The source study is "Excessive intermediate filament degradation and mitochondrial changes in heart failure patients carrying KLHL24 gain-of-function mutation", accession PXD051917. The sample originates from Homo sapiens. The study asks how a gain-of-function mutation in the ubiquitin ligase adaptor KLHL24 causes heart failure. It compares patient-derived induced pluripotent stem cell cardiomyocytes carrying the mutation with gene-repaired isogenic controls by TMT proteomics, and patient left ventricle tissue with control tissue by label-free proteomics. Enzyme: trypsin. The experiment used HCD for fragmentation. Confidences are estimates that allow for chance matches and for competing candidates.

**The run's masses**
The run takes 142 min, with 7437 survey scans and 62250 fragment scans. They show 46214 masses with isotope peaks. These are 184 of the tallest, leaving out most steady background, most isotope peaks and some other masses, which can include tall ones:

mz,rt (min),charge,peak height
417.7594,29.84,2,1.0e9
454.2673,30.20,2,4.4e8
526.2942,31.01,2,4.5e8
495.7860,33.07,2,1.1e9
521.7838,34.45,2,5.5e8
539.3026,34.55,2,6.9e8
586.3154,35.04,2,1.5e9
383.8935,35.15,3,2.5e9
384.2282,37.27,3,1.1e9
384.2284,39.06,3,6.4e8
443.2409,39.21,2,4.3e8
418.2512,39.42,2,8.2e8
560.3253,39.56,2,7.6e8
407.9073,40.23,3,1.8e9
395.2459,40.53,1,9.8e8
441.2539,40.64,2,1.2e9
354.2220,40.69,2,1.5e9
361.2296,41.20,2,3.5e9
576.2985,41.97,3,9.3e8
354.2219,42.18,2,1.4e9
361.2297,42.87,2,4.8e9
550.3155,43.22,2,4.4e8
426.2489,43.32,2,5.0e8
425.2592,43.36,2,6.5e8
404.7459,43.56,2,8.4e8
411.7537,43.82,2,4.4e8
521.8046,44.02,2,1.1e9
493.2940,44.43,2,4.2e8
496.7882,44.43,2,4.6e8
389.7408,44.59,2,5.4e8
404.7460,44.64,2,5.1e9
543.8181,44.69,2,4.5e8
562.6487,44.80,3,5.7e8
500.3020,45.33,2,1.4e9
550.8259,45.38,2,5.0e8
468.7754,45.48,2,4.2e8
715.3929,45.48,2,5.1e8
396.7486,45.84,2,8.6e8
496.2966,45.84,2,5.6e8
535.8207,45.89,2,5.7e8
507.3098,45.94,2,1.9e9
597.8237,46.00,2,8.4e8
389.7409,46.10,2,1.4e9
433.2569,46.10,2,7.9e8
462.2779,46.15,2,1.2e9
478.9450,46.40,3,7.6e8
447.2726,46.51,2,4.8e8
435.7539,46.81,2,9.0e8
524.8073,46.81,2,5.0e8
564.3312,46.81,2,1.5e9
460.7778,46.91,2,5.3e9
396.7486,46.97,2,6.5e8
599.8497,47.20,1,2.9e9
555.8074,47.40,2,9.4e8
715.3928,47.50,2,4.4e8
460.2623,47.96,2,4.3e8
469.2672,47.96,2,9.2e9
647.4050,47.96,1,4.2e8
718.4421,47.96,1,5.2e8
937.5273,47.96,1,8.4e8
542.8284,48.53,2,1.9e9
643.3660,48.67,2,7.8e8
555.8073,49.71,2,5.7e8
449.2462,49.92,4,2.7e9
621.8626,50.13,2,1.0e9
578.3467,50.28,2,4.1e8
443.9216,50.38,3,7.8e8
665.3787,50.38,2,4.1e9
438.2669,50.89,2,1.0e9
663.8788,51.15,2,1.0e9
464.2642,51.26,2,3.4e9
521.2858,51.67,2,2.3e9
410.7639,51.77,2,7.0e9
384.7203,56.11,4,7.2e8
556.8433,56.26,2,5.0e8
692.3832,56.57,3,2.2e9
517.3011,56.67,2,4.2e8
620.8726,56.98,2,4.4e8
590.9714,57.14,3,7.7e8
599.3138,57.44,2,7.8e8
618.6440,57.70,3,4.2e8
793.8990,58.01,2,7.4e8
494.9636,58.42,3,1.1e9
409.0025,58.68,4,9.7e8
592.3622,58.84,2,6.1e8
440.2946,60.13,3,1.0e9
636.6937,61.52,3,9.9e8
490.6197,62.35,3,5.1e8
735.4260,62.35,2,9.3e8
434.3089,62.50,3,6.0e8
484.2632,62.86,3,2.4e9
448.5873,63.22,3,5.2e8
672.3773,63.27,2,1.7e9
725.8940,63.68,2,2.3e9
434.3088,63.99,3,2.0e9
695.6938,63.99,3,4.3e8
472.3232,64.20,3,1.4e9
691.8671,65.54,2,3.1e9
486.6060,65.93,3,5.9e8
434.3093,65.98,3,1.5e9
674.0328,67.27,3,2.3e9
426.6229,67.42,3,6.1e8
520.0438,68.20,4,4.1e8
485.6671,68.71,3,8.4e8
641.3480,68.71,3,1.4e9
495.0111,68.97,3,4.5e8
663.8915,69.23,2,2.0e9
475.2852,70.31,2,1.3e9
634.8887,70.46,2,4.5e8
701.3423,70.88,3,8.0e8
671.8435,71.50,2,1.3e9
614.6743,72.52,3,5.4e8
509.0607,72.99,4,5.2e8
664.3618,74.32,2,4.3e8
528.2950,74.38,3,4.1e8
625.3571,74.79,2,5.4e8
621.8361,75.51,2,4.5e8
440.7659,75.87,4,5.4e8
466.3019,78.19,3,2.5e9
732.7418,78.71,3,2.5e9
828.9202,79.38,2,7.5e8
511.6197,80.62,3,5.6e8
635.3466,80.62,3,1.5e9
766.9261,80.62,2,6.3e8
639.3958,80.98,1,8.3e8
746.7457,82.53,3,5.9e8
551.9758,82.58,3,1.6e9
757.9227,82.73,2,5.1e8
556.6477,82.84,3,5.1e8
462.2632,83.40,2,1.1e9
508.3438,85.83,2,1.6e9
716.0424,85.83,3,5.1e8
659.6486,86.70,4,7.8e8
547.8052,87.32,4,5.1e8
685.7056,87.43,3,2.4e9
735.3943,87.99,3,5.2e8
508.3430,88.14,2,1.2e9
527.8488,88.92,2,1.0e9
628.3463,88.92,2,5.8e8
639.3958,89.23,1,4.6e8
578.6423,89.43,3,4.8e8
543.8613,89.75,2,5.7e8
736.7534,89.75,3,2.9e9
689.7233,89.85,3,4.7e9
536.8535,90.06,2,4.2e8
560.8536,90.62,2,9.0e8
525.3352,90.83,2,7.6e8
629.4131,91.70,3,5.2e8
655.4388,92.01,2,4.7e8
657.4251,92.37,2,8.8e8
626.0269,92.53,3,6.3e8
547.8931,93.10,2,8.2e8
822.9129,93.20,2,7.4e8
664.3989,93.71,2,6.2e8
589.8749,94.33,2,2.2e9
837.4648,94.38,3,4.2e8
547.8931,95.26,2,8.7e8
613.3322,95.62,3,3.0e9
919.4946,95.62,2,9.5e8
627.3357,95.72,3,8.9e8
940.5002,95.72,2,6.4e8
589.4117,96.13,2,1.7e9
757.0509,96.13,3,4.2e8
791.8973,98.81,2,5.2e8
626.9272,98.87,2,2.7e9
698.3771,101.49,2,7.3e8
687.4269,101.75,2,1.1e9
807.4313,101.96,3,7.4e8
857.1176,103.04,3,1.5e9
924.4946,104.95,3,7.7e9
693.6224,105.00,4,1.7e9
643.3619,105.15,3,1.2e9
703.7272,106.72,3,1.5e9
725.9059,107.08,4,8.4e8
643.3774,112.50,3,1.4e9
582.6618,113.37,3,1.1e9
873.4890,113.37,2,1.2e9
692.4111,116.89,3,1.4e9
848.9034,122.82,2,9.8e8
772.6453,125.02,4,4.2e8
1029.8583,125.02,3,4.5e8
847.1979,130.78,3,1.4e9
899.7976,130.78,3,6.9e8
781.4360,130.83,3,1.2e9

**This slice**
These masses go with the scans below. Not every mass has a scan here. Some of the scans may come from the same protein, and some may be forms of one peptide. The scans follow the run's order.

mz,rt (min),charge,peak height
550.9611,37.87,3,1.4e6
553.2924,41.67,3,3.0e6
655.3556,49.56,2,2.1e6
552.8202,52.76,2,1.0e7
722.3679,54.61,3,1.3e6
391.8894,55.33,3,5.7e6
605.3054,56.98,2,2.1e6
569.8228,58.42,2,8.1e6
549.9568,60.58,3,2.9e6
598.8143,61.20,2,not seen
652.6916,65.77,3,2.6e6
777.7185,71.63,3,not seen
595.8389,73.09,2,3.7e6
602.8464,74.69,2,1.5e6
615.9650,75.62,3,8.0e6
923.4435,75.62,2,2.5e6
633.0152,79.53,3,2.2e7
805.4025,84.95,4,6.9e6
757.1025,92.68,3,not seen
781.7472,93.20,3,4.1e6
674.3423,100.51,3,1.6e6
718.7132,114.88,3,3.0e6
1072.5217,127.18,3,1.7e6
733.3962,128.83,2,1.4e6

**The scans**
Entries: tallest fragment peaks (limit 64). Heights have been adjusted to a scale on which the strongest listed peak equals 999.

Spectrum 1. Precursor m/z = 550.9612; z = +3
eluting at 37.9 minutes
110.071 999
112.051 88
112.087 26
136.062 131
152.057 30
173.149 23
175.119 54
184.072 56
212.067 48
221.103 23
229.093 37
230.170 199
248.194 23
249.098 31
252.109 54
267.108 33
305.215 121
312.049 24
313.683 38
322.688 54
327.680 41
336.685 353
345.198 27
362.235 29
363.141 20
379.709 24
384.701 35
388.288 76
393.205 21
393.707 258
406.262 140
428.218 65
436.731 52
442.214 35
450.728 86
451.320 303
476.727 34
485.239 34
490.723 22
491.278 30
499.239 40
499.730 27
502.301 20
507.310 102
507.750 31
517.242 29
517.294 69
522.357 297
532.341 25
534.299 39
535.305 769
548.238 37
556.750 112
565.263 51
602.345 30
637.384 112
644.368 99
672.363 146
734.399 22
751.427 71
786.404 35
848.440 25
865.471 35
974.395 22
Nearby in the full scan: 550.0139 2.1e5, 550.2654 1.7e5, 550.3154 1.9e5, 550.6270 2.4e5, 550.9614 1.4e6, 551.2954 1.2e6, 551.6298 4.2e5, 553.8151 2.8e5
Marked peaks: 110.071 imm. H | 229.093 int. NN | 249.098 int. EH-H2O | 252.109 int. HN | 267.108 int. EH | 305.215 whole tag | 327.680 b3-H2O++ | 336.685 b3++ | 384.701 b4-H2O++ | 393.707 b4++ | 406.262 b1 | 442.214 b5-NH3++ | 450.728 b5++ | 451.320 y1 | 499.239 b6-NH3++ | 507.310 a2 | 507.750 b6++ | 517.294 b2-H2O | 522.357 y2 | 535.305 b2 | 556.750 b7-NH3++ | 565.263 b7++ | 637.384 y3 | 644.368 a3 | 672.363 b3 | 734.399 y4-NH3 | 751.427 y4 | 786.404 b4 | 848.440 y5-NH3 | 865.471 y5
Plausible peptides:
1) [+304.2071]-TEHNNNDAK[+304.2071] 99%

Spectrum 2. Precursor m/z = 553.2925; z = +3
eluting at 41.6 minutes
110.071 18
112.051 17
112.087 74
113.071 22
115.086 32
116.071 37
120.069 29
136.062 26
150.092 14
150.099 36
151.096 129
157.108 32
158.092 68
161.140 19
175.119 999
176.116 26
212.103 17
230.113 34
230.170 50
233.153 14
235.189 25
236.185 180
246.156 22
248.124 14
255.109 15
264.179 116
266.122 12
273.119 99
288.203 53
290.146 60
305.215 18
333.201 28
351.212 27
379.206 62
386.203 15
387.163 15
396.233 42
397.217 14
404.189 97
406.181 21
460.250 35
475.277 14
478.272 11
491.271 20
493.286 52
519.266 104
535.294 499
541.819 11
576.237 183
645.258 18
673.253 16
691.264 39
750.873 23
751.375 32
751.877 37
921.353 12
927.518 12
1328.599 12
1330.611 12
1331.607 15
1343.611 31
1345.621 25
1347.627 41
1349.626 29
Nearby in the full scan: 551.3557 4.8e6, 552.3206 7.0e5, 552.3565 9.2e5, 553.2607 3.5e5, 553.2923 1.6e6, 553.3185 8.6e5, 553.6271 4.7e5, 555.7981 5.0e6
Marked peaks: 112.087 imm. R-NH3 | 157.108 y1-H2O | 158.092 y1-NH3 | 175.119 y1 | 273.119 y2-NH3 | 290.146 y2 | 305.215 whole tag | 387.163 y3-NH3 | 404.189 y3 | 541.819 b4++ | 576.237 y5 | 673.253 y6-H2O | 691.264 y6 | 921.353 y8
Plausible peptides:
1) [+304.2071]-K[+304.2071]TEN[+0.9840]GDNDR 99%

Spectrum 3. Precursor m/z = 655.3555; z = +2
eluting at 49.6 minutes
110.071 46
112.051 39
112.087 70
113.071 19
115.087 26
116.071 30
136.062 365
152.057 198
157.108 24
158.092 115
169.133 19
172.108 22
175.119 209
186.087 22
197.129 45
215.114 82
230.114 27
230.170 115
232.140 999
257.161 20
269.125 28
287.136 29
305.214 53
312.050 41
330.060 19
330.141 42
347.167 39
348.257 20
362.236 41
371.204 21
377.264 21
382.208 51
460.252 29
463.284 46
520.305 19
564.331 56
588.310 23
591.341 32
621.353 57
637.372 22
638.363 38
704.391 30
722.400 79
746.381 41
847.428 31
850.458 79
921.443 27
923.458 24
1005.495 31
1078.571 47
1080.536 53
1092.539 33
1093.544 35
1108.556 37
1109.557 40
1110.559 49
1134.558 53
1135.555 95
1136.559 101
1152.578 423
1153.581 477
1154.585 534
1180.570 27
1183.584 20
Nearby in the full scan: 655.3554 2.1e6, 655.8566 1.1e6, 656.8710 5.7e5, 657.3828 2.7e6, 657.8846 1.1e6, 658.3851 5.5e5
Marked peaks: 112.087 imm. R-NH3 | 157.108 y1-H2O | 158.092 y1-NH3 | 175.119 y1 | 215.114 y2-NH3 | 232.140 y2 | 269.125 int. GTQ-H2O | 287.136 int. GTQ | 305.214 whole tag | 330.141 y3-NH3 | 347.167 y3 | 362.236 b1 | 460.252 y4 | 463.284 b2 | 564.331 b3 | 588.310 y5 | 621.353 b4 | 704.391 b5-H2O | 722.400 b5 | 746.381 y7 | 847.428 y8 | 850.458 b6 | 1078.571 b8
Plausible peptides:
1) [+304.2071]-GTTGTQLN[+0.9840]GR 99%

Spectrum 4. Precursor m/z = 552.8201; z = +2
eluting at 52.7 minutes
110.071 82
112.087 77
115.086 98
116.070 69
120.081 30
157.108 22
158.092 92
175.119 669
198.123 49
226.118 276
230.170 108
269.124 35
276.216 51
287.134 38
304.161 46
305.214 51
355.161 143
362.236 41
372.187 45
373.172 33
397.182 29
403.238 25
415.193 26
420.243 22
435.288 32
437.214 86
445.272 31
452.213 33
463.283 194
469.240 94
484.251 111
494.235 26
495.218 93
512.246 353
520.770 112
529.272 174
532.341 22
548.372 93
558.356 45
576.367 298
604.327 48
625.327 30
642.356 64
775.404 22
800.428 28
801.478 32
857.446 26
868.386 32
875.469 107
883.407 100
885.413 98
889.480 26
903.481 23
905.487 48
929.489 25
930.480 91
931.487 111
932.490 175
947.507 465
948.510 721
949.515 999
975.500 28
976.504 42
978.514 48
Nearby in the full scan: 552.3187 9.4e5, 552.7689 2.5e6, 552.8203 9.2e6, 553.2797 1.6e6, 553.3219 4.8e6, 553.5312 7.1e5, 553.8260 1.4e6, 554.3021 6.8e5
Marked peaks: 112.087 imm. R-NH3 | 157.108 y1-H2O | 158.092 y1-NH3 | 175.119 y1 | 287.134 y2-NH3 | 304.161 y2 | 305.214 whole tag | 355.161 int. PQE | 362.236 b1 | 415.193 y3-NH3 | 435.288 a2 | 445.272 b2-H2O | 463.283 b2 | 512.246 y4-NH3 | 529.272 y4 | 548.372 a3 | 558.356 b3-H2O | 576.367 b3 | 625.327 y5-NH3 | 642.356 y5 | 801.478 b5
Plausible peptides:
1) [+304.2071]-GTLPQER 99%

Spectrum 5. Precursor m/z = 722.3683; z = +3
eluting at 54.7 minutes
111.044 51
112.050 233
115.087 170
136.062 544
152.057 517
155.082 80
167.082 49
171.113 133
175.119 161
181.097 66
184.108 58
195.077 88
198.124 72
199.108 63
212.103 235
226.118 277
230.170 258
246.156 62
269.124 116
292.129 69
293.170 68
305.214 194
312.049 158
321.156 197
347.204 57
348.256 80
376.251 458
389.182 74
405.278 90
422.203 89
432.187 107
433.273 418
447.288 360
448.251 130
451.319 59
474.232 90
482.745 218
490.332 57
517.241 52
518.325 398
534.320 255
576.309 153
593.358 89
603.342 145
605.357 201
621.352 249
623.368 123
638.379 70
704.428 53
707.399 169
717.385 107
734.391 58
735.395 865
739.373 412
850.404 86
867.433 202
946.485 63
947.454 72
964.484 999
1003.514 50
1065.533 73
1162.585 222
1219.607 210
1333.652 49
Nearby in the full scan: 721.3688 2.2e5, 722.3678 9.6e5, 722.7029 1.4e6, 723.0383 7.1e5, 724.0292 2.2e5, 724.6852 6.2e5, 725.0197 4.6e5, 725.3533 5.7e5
Marked peaks: 155.082 int. GP | 171.113 int. PT-CO | 175.119 y1 | 181.097 int. PT-H2O | 184.108 int. NP-CO | 198.124 int. PQ-CO | 199.108 int. PT | 212.103 int. NP | 226.118 int. PQ | 246.156 y2 | 269.124 int. PNG | 292.129 int. QY | 305.214 whole tag | 347.204 y3 | 389.182 int. PQY | 405.278 a1 | 433.273 b1 | 448.251 y4 | 474.232 y8-NH3++ | 482.745 y8++ | 517.241 int. PQYQ | 534.320 b2 | 576.309 y5 | 593.358 a3 | 603.342 b3-H2O | 621.352 b3 | 707.399 a4 | 717.385 b4-H2O | 735.395 b4 | 739.373 y6 | 850.404 y7-NH3 | 867.433 y7 | 946.485 b6 | 947.454 y8-NH3 | 964.484 y8 | 1003.514 b7 | 1065.533 y9 | 1162.585 y10 | 1219.607 y11 | 1333.652 y12
Plausible peptides:
1) [+304.2071]-QTSNPNGPTPQYQTTAR 99%

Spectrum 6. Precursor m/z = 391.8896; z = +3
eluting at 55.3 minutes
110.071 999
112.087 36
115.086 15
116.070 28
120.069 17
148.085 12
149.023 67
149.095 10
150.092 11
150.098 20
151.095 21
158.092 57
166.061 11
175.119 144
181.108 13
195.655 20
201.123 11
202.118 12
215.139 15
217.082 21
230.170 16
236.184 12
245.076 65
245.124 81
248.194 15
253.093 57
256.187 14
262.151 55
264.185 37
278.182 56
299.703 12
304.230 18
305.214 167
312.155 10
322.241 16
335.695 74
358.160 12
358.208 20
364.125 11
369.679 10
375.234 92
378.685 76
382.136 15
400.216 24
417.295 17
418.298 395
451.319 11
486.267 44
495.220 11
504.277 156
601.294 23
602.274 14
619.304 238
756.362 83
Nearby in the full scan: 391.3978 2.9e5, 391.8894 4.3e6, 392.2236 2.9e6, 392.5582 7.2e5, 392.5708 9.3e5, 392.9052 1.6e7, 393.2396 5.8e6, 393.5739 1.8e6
Marked peaks: 110.071 imm. H | 112.087 imm. R-NH3 | 158.092 y1-NH3 | 175.119 y1 | 201.123 int. LS | 217.082 int. DE-CO | 245.076 int. DE | 245.124 y2-NH3 | 253.093 int. HD | 262.151 y2 | 278.182 b2++ | 305.214 whole tag | 335.695 b3++ | 358.160 int. DEL | 358.208 y3-NH3 | 364.125 int. HDE-H2O | 369.679 y6-H2O++ | 375.234 y3 | 378.685 y6++ | 382.136 int. HDE | 400.216 b4++ | 418.298 b1 | 486.267 y4-H2O | 495.220 int. HDEL | 504.277 y4 | 601.294 y5-H2O | 602.274 y5-NH3 | 619.304 y5 | 756.362 y6
Plausible peptides:
1) [+304.2071]-IHDELSR 99%

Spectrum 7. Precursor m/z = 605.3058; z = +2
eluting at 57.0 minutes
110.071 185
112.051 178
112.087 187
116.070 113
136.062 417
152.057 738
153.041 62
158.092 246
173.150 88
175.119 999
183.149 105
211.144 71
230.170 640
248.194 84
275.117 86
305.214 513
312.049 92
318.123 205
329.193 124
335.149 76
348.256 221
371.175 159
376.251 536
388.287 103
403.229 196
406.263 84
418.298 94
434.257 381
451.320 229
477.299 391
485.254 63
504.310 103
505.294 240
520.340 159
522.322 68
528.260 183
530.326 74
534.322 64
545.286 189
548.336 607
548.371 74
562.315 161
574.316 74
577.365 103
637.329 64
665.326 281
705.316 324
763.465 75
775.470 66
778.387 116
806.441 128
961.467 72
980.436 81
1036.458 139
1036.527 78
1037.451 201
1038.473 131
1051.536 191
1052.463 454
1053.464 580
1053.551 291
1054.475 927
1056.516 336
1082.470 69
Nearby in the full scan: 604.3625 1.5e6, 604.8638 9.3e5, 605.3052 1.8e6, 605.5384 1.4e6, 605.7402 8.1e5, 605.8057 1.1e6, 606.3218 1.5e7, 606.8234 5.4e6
Marked peaks: 112.087 imm. R-NH3 | 158.092 y1-NH3 | 175.119 y1 | 305.214 whole tag | 318.123 y2-NH3 | 335.149 y2 | 348.256 a1 | 371.175 int. C[+57.0215]PL | 376.251 b1 | 477.299 a2 | 505.294 b2 | 528.260 y4-NH3 | 545.286 y4 | 637.329 a3 | 665.326 b3 | 705.316 y5
Plausible peptides:
1) [+304.2071]-AEC[+57.0215]PLC[+57.0215]R 90%

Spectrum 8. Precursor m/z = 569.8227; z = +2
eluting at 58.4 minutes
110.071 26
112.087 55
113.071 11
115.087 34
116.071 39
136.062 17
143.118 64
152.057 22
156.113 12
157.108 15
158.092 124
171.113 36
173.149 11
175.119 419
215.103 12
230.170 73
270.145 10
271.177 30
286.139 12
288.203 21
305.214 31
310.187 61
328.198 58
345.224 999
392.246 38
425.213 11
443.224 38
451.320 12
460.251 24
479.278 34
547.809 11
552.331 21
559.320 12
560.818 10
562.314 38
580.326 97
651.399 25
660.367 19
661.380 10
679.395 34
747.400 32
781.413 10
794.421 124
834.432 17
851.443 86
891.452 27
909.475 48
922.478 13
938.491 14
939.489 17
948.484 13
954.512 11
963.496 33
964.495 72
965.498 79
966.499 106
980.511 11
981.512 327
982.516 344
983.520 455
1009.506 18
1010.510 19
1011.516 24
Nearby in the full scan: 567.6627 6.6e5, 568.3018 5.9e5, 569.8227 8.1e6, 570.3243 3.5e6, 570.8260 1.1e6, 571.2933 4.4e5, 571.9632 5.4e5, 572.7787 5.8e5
Marked peaks: 112.087 imm. R-NH3 | 143.118 int. GL-CO | 157.108 y1-H2O | 158.092 y1-NH3 | 171.113 int. GL | 175.119 y1 | 215.103 int. VD | 271.177 y2-NH3 | 286.139 int. DGL | 288.203 y2 | 305.214 whole tag | 328.198 y3-NH3 | 345.224 y3 | 392.246 b1 | 443.224 y4-NH3 | 460.251 y4 | 479.278 b2 | 552.331 a3 | 559.320 y5 | 560.818 precursor-H2O++ | 562.314 b3-H2O | 580.326 b3 | 651.399 a4 | 660.367 y6 | 661.380 b4-H2O | 679.395 b4 | 747.400 y7 | 794.421 b5 | 851.443 b6
Plausible peptides:
1) [+304.2071]-SSTVDGLR 99%

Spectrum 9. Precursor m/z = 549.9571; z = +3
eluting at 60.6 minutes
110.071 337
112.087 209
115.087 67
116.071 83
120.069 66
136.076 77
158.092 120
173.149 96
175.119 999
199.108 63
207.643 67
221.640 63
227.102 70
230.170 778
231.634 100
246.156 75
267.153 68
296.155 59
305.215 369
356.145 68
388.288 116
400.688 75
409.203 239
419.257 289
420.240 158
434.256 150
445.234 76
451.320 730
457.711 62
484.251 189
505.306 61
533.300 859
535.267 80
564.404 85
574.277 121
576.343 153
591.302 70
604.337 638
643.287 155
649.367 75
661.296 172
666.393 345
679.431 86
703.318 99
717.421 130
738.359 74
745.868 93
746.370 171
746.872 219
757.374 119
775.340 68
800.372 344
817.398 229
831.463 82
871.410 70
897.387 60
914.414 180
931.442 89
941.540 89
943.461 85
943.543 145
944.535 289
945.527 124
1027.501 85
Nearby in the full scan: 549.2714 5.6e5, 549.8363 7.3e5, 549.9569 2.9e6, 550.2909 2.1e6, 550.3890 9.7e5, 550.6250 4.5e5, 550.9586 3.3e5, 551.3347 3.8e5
Marked peaks: 112.087 imm. R-NH3 | 158.092 y1-NH3 | 175.119 y1 | 199.108 int. PE-CO | 227.102 int. PE | 231.634 y3++ | 296.155 y4++ | 305.215 whole tag | 356.145 int. PEE | 400.688 y6-NH3++ | 409.203 y6++ | 419.257 b1 | 445.234 y3-NH3 | 457.711 y7-NH3++ | 505.306 a2 | 533.300 b2 | 574.277 y4-NH3 | 576.343 a3 | 591.302 y4 | 604.337 b3 | 643.287 int. PEEMR | 703.318 y5-NH3 | 717.421 b4 | 800.372 y6-NH3 | 817.398 y6 | 831.463 b5 | 914.414 y7-NH3 | 931.442 y7 | 1027.501 y8-NH3
Plausible peptides:
1) [+304.2071]-NNALNPEEMRR 99%

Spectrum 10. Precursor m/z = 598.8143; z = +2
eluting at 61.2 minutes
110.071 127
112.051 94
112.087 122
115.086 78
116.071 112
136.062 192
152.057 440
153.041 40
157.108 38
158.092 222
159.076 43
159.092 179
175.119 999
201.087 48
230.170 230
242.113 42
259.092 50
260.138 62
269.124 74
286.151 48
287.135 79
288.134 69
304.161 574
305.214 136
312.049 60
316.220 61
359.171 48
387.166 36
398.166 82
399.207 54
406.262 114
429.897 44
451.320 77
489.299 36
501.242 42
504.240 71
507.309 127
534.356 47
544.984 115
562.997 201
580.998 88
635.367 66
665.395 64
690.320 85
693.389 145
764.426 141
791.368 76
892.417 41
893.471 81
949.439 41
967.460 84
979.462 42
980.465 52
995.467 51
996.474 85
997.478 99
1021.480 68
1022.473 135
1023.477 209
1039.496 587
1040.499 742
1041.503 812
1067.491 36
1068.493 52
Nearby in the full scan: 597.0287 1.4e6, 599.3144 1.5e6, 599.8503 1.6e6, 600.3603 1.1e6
Marked peaks: 112.087 imm. R-NH3 | 157.108 y1-H2O | 158.092 y1-NH3 | 159.092 imm. W | 175.119 y1 | 286.151 y2-H2O | 287.135 y2-NH3 | 304.161 y2 | 305.214 whole tag | 359.171 int. TWA | 387.166 int. WAE | 406.262 b1 | 489.299 b2-H2O | 504.240 y4 | 507.309 b2 | 665.395 a3 | 690.320 y5 | 693.389 b3 | 764.426 b4 | 791.368 y6 | 893.471 b5
Plausible peptides:
1) [+304.2071]-TTWAEER 99%

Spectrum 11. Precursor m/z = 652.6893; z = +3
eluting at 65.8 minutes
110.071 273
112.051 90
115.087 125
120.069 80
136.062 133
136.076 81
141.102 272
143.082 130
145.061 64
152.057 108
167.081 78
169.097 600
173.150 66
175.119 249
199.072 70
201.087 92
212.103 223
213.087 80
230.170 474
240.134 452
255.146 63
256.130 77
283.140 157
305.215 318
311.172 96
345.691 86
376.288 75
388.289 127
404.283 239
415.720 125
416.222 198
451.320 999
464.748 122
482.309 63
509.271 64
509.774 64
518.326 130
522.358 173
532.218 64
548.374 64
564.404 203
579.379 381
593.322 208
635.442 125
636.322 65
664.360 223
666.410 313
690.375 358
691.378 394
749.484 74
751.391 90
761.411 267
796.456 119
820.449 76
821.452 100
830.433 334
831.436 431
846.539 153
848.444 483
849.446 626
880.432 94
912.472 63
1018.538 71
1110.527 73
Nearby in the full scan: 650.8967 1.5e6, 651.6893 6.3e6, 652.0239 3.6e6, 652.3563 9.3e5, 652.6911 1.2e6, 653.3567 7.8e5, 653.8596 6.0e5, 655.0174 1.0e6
Marked peaks: 305.215 whole tag | 451.320 y1 | 564.404 y2 | 593.322 b3 | 635.442 y3 | 664.360 b4 | 749.484 y4 | 751.391 b5 | 846.539 y5 | 880.432 b6 | 1110.527 b8
Plausible peptides:
1) [+304.2071]-SSNASETEPNAIK[+304.2071] 99%
Probably mixed in: [+304.2071]-VNGDASPAAAESGAK[+304.2071] [z=3] - 518.326 b2 | 522.358 y2 | 579.379 y3 | 666.410 y4 | 690.375 b4 | 761.411 b5 | 848.444 b6

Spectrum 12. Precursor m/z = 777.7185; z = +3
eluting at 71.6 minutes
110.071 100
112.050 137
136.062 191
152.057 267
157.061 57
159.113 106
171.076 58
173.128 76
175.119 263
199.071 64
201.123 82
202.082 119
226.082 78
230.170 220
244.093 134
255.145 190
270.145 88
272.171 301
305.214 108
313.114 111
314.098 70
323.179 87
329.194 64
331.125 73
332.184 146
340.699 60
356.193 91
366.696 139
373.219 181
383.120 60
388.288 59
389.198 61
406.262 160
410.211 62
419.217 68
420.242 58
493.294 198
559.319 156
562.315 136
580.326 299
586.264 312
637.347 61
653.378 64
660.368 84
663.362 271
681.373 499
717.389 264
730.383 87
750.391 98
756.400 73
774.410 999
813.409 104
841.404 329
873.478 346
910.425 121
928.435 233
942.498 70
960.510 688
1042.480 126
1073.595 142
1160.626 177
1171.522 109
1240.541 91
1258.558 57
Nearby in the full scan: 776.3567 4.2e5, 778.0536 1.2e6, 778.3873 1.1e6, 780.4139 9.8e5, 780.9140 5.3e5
Marked peaks: 173.128 int. SL-CO | 175.119 y1 | 201.123 int. SL | 202.082 int. SN | 226.082 int. NE-H2O | 244.093 int. NE | 255.145 y2-NH3 | 272.171 y2 | 305.214 whole tag | 313.114 int. SNE-H2O | 331.125 int. SNE | 356.193 y3-NH3 | 373.219 y3 | 406.262 b1 | 493.294 b2 | 559.319 y5 | 562.315 b3-H2O | 580.326 b3 | 653.378 a4 | 660.368 y6 | 663.362 b4-H2O | 681.373 b4 | 717.389 y7 | 756.400 y8-H2O | 774.410 y8 | 813.409 a5 | 841.404 b5 | 873.478 y9 | 910.425 b6-H2O | 928.435 b6 | 942.498 y10-H2O | 960.510 y10 | 1042.480 b7 | 1073.595 y11 | 1160.626 y12 | 1171.522 b8 | 1240.541 b9-H2O | 1258.558 b9
Plausible peptides:
1) [+304.2071]-TSSTC[+57.0215]SNESLSVGGTSVTPR 99%

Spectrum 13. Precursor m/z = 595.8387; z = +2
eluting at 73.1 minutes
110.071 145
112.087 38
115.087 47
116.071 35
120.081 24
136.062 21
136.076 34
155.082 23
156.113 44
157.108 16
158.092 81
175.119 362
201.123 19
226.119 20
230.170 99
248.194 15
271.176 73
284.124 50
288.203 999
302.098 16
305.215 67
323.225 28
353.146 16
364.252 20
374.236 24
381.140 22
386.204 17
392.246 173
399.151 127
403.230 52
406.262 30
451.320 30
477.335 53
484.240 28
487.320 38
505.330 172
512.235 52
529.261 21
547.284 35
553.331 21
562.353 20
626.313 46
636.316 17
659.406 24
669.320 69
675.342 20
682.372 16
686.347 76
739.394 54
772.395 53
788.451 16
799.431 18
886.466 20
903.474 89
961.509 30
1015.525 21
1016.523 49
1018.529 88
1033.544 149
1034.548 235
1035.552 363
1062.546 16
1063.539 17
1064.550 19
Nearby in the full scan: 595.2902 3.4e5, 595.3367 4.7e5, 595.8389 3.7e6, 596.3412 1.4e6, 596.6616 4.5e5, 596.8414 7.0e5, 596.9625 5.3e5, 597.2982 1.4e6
Marked peaks: 112.087 imm. R-NH3 | 155.082 int. PG | 157.108 y1-H2O | 158.092 y1-NH3 | 175.119 y1 | 271.176 y2-NH3 | 284.124 int. PGE | 288.203 y2 | 302.098 int. GED | 305.215 whole tag | 364.252 a1 | 386.204 y3-NH3 | 392.246 b1 | 399.151 int. PGED | 403.230 y3 | 477.335 a2 | 487.320 b2-H2O | 505.330 b2 | 512.235 int. PGEDL | 659.406 b4 | 669.320 y6-NH3 | 686.347 y6 | 788.451 b5 | 799.431 y7 | 903.474 b6
Plausible peptides:
1) [+304.2071]-SLPGEDLR 99%

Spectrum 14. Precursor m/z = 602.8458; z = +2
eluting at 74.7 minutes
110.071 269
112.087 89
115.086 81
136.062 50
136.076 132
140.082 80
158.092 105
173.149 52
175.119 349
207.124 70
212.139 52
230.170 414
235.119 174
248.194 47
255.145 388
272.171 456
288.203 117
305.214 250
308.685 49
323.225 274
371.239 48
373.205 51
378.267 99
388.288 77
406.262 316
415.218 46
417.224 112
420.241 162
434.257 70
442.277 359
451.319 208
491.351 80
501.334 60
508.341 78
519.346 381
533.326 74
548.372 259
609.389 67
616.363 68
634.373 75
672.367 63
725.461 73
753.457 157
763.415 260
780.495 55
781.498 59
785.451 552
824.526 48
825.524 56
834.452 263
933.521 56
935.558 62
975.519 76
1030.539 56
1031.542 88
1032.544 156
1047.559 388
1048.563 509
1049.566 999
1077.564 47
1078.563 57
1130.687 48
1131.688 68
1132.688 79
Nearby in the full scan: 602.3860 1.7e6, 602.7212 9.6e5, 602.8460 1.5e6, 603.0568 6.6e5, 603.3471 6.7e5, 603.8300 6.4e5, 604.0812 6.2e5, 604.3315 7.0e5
Marked peaks: 112.087 imm. R-NH3 | 158.092 y1-NH3 | 175.119 y1 | 255.145 y2-NH3 | 272.171 y2 | 305.214 whole tag | 371.239 y3 | 415.218 int. LTEA | 420.241 b1 | 442.277 y4 | 533.326 b2 | 616.363 b3-H2O | 634.373 b3 | 672.367 y6 | 763.415 b4 | 785.451 y7 | 834.452 b5 | 933.521 b6
Plausible peptides:
1) [+304.2071]-DLTEAVPR 99%

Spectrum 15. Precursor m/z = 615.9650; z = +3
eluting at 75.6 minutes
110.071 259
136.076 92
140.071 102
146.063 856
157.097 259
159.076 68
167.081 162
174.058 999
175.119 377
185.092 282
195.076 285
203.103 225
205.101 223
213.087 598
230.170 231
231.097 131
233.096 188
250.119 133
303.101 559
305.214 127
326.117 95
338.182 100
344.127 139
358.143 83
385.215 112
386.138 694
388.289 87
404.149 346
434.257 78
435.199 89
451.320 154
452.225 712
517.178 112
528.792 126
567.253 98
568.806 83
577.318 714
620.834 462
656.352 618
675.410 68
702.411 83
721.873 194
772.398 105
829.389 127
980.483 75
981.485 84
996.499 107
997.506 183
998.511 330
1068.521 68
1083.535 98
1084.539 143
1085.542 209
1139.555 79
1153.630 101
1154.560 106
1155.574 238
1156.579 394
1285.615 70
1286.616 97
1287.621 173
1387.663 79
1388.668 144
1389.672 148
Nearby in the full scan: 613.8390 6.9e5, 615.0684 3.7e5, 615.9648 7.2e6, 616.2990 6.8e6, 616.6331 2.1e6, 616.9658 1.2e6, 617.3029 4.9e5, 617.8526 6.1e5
Marked peaks: 136.076 imm. Y | 146.063 a1 | 157.097 int. SP-CO | 159.076 int. AS | 167.081 int. SP-H2O | 174.058 b1 | 175.119 y1 | 185.092 int. SP | 203.103 int. ET-CO | 205.101 int. TM-CO | 213.087 int. ET-H2O | 231.097 int. ET | 233.096 int. TM | 303.101 b2 | 305.214 whole tag | 338.182 y2 | 386.138 b3-H2O | 404.149 b3 | 435.199 y3-NH3 | 452.225 y3 | 517.178 b4-H2O | 528.792 y6++ | 567.253 y4 | 568.806 y7-NH3++ | 577.318 y7++ | 620.834 y8++ | 656.352 y9++ | 702.411 int. PGK[+304.2071]D | 721.873 y10++ | 772.398 y11++ | 1153.630 y7
Plausible peptides:
1) [+42.0106]-METMASPGK[+304.2071]DNYR 99%

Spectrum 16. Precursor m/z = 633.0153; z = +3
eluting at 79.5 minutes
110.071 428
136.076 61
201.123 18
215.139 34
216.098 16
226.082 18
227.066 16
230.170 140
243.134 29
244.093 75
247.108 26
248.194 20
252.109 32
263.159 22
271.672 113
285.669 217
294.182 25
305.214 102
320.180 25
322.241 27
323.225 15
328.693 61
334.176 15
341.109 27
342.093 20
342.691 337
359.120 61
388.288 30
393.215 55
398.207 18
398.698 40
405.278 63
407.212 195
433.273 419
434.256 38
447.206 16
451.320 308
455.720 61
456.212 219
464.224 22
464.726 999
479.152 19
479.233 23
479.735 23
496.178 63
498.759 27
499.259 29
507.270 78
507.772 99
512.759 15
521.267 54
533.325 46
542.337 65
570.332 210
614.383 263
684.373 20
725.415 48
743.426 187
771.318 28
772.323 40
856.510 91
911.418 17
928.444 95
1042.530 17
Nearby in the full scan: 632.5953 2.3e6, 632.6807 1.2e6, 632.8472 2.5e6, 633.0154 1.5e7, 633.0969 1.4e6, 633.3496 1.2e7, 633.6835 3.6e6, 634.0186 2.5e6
Marked peaks: 110.071 imm. H | 136.076 imm. Y | 215.139 int. LE-CO | 216.098 int. NE-CO | 226.082 int. NE-H2O | 243.134 int. LE | 244.093 int. NE | 252.109 int. HN | 285.669 b2++ | 305.214 whole tag | 334.176 b3-NH3++ | 341.109 int. NED-H2O | 342.691 b3++ | 359.120 int. NED | 398.207 b4-H2O++ | 398.698 b4-NH3++ | 405.278 a1 | 407.212 b4++ | 433.273 b1 | 451.320 y1 | 455.720 b5-H2O++ | 456.212 b5-NH3++ | 464.726 b5++ | 496.178 int. HNED | 512.759 b6-NH3++ | 521.267 b6++ | 542.337 a2 | 570.332 b2 | 614.383 y2 | 684.373 b3 | 725.415 y3-H2O | 743.426 y3 | 856.510 y4 | 911.418 b5-NH3 | 928.444 b5
Plausible peptides:
1) [+304.2071]-QHNEDILEYK[+304.2071] 99%

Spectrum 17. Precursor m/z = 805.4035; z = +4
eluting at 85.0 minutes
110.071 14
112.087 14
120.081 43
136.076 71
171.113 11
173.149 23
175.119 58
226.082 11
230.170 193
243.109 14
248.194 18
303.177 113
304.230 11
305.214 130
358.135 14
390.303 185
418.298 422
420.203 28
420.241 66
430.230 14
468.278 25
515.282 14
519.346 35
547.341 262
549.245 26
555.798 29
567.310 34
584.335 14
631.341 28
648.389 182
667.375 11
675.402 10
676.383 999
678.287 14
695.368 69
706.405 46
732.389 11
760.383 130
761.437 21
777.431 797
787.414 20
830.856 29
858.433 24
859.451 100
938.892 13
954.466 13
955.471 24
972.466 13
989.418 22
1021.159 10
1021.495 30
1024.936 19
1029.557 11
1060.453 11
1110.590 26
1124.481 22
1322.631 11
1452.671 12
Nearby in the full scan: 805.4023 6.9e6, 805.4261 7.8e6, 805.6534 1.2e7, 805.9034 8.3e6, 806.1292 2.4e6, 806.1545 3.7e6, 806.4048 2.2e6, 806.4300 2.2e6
Marked peaks: 112.087 imm. R-NH3 | 120.081 imm. F | 136.076 imm. Y | 175.119 y1 | 305.214 whole tag | 420.203 y3 | 420.241 b1 | 549.245 y4 | 555.798 y6++ | 567.310 b2 | 667.375 a3 | 678.287 y5 | 695.368 b3 | 858.433 b4 | 954.466 b5-H2O | 972.466 b5 | 1110.590 y6
Plausible peptides:
1) [+304.2071]-DFQYNEEEMK[+304.2071]ADK[+304.2071]EEMNR 90%

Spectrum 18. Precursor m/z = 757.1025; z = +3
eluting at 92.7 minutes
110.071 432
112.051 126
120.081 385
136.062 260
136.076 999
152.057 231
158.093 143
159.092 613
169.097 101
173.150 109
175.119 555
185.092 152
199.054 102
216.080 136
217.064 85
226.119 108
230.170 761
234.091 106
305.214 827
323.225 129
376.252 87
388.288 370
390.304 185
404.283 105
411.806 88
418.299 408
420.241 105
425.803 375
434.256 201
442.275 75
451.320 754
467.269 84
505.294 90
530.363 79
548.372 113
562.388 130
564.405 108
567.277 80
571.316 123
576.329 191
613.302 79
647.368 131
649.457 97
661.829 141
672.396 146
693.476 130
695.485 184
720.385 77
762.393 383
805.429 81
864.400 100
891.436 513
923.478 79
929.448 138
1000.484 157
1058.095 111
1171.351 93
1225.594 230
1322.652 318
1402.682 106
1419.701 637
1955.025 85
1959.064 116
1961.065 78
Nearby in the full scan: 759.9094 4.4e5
Marked peaks: 120.081 imm. F | 158.093 y1-NH3 | 175.119 y1 | 305.214 whole tag | 390.304 a1 | 418.299 b1 | 425.803 b2++ | 613.302 y11++ | 661.829 y12++ | 929.448 y8 | 1000.484 y9 | 1225.594 y11 | 1322.652 y12 | 1402.682 y13-NH3 | 1419.701 y13
Plausible peptides:
1) [+304.2071]-LK[+304.2071]PPPQASFTSNAFR 99%

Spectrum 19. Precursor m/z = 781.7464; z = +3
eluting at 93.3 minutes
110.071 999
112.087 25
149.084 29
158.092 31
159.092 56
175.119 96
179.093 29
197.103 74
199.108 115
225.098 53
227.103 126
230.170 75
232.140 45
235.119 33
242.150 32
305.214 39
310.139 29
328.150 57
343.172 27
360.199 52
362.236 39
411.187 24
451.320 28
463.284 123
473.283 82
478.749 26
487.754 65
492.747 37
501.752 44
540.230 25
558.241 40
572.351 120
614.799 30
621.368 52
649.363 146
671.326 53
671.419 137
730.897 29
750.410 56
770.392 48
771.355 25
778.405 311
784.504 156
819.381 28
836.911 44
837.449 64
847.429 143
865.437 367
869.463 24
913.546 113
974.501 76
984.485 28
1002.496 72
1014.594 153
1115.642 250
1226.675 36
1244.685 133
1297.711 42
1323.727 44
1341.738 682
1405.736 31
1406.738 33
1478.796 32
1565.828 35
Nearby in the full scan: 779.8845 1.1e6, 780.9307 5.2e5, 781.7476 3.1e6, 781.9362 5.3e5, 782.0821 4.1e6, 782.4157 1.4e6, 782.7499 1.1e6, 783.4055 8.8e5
Marked peaks: 110.071 imm. H | 112.087 imm. R-NH3 | 158.092 y1-NH3 | 159.092 imm. W | 175.119 y1 | 197.103 int. SH-CO | 199.108 int. PE-CO | 225.098 int. SH | 227.103 int. PE | 232.140 y2 | 235.119 int. HP | 242.150 int. LQ | 305.214 whole tag | 310.139 int. PET-H2O | 328.150 int. PET | 343.172 y3-NH3 | 360.199 y3 | 362.236 b1 | 463.284 b2 | 473.283 y4 | 492.747 b6-H2O++ | 501.752 b6++ | 558.241 int. PETTE | 572.351 y5 | 614.799 b8++ | 621.368 a3 | 649.363 b3 | 671.326 int. PETTEL | 671.419 y6 | 730.897 y13-H2O++ | 750.410 a4 | 778.405 b4 | 784.504 y7 | 836.911 b12++ | 847.429 b5-H2O | 865.437 b5 | 913.546 y8 | 974.501 a6 | 984.485 b6-H2O | 1002.496 b6 | 1014.594 y9 | 1115.642 y10 | 1226.675 y11-H2O | 1244.685 y11 | 1323.727 y12-H2O | 1341.738 y12 | 1478.796 y13 | 1565.828 y14
Plausible peptides:
1) [+304.2071]-GTWESHPETTELVVLQGR 99%

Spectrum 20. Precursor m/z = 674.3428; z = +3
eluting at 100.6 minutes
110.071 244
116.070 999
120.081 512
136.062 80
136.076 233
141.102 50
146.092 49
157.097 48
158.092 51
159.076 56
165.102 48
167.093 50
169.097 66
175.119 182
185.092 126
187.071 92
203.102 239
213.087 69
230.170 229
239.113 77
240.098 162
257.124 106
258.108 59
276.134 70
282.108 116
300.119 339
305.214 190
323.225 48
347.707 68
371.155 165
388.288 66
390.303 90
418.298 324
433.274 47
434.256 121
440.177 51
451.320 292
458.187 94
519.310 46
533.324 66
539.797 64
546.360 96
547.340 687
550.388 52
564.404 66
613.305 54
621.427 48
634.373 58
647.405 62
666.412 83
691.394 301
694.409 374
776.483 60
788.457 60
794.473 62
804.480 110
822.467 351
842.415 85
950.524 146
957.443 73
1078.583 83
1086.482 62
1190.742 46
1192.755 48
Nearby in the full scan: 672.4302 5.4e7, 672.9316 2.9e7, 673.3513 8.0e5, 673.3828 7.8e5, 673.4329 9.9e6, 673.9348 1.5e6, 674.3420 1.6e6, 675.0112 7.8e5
Marked peaks: 116.070 y1 | 120.081 imm. F | 141.102 int. AP-CO | 159.076 int. AS | 169.097 int. AP | 185.092 y2-H2O | 187.071 int. GE | 203.102 y2 | 240.098 int. GEA-H2O | 257.124 int. QQ | 258.108 int. GEA | 276.134 int. FQ | 282.108 int. PSD-H2O | 300.119 int. PSD | 305.214 whole tag | 371.155 y4-H2O | 390.303 a1 | 418.298 b1 | 458.187 y5-H2O | 547.340 b2 | 666.412 a3 | 694.409 b3 | 794.473 a4 | 822.467 b4 | 950.524 b5 | 1078.583 b6
Plausible peptides:
1) [+304.2071]-LEFQQQLGEAPSDASP 99%

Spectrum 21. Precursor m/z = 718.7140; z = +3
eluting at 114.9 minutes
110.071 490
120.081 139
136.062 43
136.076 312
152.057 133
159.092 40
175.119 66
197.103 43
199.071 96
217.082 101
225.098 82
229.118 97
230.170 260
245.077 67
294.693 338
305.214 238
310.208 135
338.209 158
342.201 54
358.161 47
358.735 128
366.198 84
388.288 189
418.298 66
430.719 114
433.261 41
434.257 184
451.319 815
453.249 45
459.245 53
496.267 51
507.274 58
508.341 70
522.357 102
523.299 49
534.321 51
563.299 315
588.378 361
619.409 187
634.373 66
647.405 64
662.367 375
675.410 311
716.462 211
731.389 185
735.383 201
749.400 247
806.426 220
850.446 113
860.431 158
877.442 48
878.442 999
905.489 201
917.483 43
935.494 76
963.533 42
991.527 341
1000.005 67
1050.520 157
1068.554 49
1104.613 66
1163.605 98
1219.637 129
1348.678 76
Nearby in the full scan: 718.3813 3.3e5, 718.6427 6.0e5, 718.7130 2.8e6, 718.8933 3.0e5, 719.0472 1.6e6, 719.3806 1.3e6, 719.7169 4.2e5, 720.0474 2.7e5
Marked peaks: 110.071 imm. H | 197.103 int. SH-CO | 199.071 int. SE-H2O | 217.082 int. SE | 225.098 int. SH | 229.118 int. EV | 245.077 int. DE | 294.693 y2++ | 305.214 whole tag | 338.209 y3++ | 342.201 int. ILD | 358.161 int. LDE | 434.257 b1 | 451.319 y1 | 459.245 y5-H2O++ | 563.299 b2 | 588.378 y2 | 634.373 a3 | 662.367 b3 | 675.410 y3 | 731.389 b4-H2O | 749.400 b4 | 850.446 a5 | 860.431 b5-H2O | 878.442 b5 | 917.483 y5-H2O | 935.494 y5 | 963.533 a6 | 991.527 b6 | 1050.520 y6 | 1104.613 b7 | 1163.605 y7 | 1219.637 b8 | 1348.678 b9
Plausible peptides:
1) [+304.2071]-EEVSEILDEMSHK[+304.2071] 99%

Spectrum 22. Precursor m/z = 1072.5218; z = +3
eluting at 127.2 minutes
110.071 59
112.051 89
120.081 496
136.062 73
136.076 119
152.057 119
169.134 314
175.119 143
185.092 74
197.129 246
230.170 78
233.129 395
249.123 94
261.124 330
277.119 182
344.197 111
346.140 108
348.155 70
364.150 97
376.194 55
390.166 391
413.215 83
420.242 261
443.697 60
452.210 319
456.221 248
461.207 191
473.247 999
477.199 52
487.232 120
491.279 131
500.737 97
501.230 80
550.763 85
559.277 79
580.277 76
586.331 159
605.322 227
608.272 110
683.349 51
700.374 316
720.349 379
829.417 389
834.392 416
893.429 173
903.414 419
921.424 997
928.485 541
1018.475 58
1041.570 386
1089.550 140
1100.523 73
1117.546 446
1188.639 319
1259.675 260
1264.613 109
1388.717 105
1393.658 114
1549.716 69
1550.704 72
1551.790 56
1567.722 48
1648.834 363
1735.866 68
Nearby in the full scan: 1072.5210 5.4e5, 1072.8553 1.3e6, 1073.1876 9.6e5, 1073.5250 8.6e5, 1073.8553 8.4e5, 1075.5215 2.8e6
Marked peaks: 120.081 imm. F | 136.076 imm. Y | 169.134 int. PV-CO | 175.119 y1 | 185.092 int. SP | 197.129 int. PV | 233.129 int. PY-CO | 249.123 int. FE-CO | 261.124 int. PY | 277.119 int. FE | 344.197 int. PVF | 346.140 int. FES-H2O | 348.155 int. SPY | 364.150 int. FES | 376.194 y4 | 390.166 int. PYE | 420.242 b1 | 456.221 y5-NH3 | 461.207 int. PYEA | 473.247 y5 | 477.199 int. SPYE | 491.279 b2 | 586.331 y6 | 605.322 b3 | 608.272 int. PYEAF | 683.349 y7-NH3 | 700.374 y7 | 720.349 b4 | 829.417 y8 | 834.392 b5 | 893.429 a6 | 903.414 b6-H2O | 921.424 b6 | 928.485 y9 | 1018.475 b7 | 1041.570 y10 | 1089.550 a8 | 1100.523 b8-NH3 | 1117.546 b8 | 1188.639 y11 | 1259.675 y12 | 1264.613 b9 | 1388.717 y13 | 1393.658 b10 | 1549.716 b12-H2O | 1550.704 b12-NH3 | 1551.790 y14 | 1567.722 b12 | 1648.834 y15 | 1735.866 y16
Plausible peptides:
1) [+304.2071]-DANDNSPVFESSPYEAFIVENLPGGSR 99%

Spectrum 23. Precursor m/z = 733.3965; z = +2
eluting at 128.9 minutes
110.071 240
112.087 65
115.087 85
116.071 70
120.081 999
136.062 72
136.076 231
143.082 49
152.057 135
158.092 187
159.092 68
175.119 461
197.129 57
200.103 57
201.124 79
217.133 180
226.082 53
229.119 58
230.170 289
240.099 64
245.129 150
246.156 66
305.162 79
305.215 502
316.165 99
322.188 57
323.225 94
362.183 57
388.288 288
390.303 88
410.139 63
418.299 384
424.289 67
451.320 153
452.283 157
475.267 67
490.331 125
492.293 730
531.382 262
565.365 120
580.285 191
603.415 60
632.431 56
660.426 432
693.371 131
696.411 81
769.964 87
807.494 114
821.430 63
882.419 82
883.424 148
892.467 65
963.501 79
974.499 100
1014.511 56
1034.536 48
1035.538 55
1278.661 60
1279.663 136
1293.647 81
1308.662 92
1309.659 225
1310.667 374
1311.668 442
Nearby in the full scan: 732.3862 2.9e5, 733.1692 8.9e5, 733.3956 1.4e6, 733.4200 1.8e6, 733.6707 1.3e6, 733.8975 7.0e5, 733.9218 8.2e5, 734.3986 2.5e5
Marked peaks: 112.087 imm. R-NH3 | 120.081 imm. F | 136.076 imm. Y | 158.092 y1-NH3 | 175.119 y1 | 305.162 y2-NH3 | 305.215 whole tag | 322.188 y2 | 362.183 y3-NH3 | 410.139 int. MYD | 424.289 a1 | 452.283 b1 | 475.267 y4-NH3 | 492.293 y4 | 565.365 b2 | 696.411 b3 | 974.499 b5 | 1014.511 y8
Plausible peptides:
1) [+304.2071]-FLMYDLGFR 99%
Probably mixed in: [+304.2071]-LLEFNQGK[+304.2071]LPFAAAQIGNSFR [z=4] - 531.382 b2 | 580.285 y5 | 660.426 b3 | 693.371 y6 | 807.494 b4 | 821.430 y7 | 892.467 y8 | 963.501 y9 | 1034.536 y10 | 1278.661 y12

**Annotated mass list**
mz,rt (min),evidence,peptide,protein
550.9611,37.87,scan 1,[+304.2071]-TEHNNNDAK[+304.2071],C2orf49
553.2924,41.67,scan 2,[+304.2071]-K[+304.2071]TEN[+0.9840]GDNDR,C2orf49
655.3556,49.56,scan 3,[+304.2071]-GTTGTQLN[+0.9840]GR,LSM14B
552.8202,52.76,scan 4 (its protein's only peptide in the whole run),[+304.2071]-GTLPQER,ADHFE1 (rests on one peptide)
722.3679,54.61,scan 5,[+304.2071]-QTSNPNGPTPQYQTTAR,PKP4
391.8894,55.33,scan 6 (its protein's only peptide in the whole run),[+304.2071]-IHDELSR,FAM89B (rests on one peptide)
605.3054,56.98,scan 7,[+304.2071]-AEC[+57.0215]PLC[+57.0215]R,PEX10
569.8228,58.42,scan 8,[+304.2071]-SSTVDGLR,C2orf49
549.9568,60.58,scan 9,[+304.2071]-NNALNPEEMRR,KPNA6
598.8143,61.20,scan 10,[+304.2071]-TTWAEER,LSM14B
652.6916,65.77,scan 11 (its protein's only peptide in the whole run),[+304.2071]-SSNASETEPNAIK[+304.2071],JMJD1C (rests on one peptide)
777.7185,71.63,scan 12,[+304.2071]-TSSTC[+57.0215]SNESLSVGGTSVTPR,TBC1D4
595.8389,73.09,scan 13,[+304.2071]-SLPGEDLR,PEX10
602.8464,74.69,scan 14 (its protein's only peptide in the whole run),[+304.2071]-DLTEAVPR,MTM1 (rests on one peptide)
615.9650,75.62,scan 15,[+42.0106]-METMASPGK[+304.2071]DNYR,KPNA6
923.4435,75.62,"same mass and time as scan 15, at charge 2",[+42.0106]-METMASPGK[+304.2071]DNYR,KPNA6
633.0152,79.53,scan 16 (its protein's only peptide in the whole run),[+304.2071]-QHNEDILEYK[+304.2071],NDUFC1 (rests on one peptide)
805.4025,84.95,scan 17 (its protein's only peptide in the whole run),[+304.2071]-DFQYNEEEMK[+304.2071]ADK[+304.2071]EEMNR,ATP6V1C1 (rests on one peptide)
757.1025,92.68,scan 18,[+304.2071]-LK[+304.2071]PPPQASFTSNAFR,C2orf49
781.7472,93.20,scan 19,[+304.2071]-GTWESHPETTELVVLQGR,GNL1
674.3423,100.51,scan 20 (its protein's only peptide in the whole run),[+304.2071]-LEFQQQLGEAPSDASP,BBLN (rests on one peptide)
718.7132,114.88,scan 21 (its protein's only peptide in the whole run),[+304.2071]-EEVSEILDEMSHK[+304.2071],GNPAT (rests on one peptide)
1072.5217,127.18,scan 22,[+304.2071]-DANDNSPVFESSPYEAFIVENLPGGSR,FAT1
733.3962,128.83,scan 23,[+304.2071]-FLMYDLGFR,TBC1D4

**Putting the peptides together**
- Scans 1, 2, 8 and 18: 4 peptides of Ashwin (C2orf49, Q9BVC5). These scans cover residues 90-97, 117-140 and 164-172 of its 232 residues.
- Scans 3 and 10: 2 peptides of Protein LSM14 homolog B (LSM14B, Q9BX40). These scans cover residues 179-188 and 333-339 of its 385 residues.
- Scans 7 and 13: 2 peptides of Peroxisome biogenesis factor 10 (PEX10, O60683). These scans cover residues 205-212 and 305-311 of its 326 residues.
- Scans 9 and 15: 2 peptides of Importin subunit alpha-7 (KPNA6, O60684). These scans cover residues 1-13 and 19-29 of its 536 residues.
- Scans 12 and 23: 2 peptides of TBC1 domain family member 4 (TBC1D4, O60343). These scans cover residues 749-768 and 1033-1041 of its 1298 residues.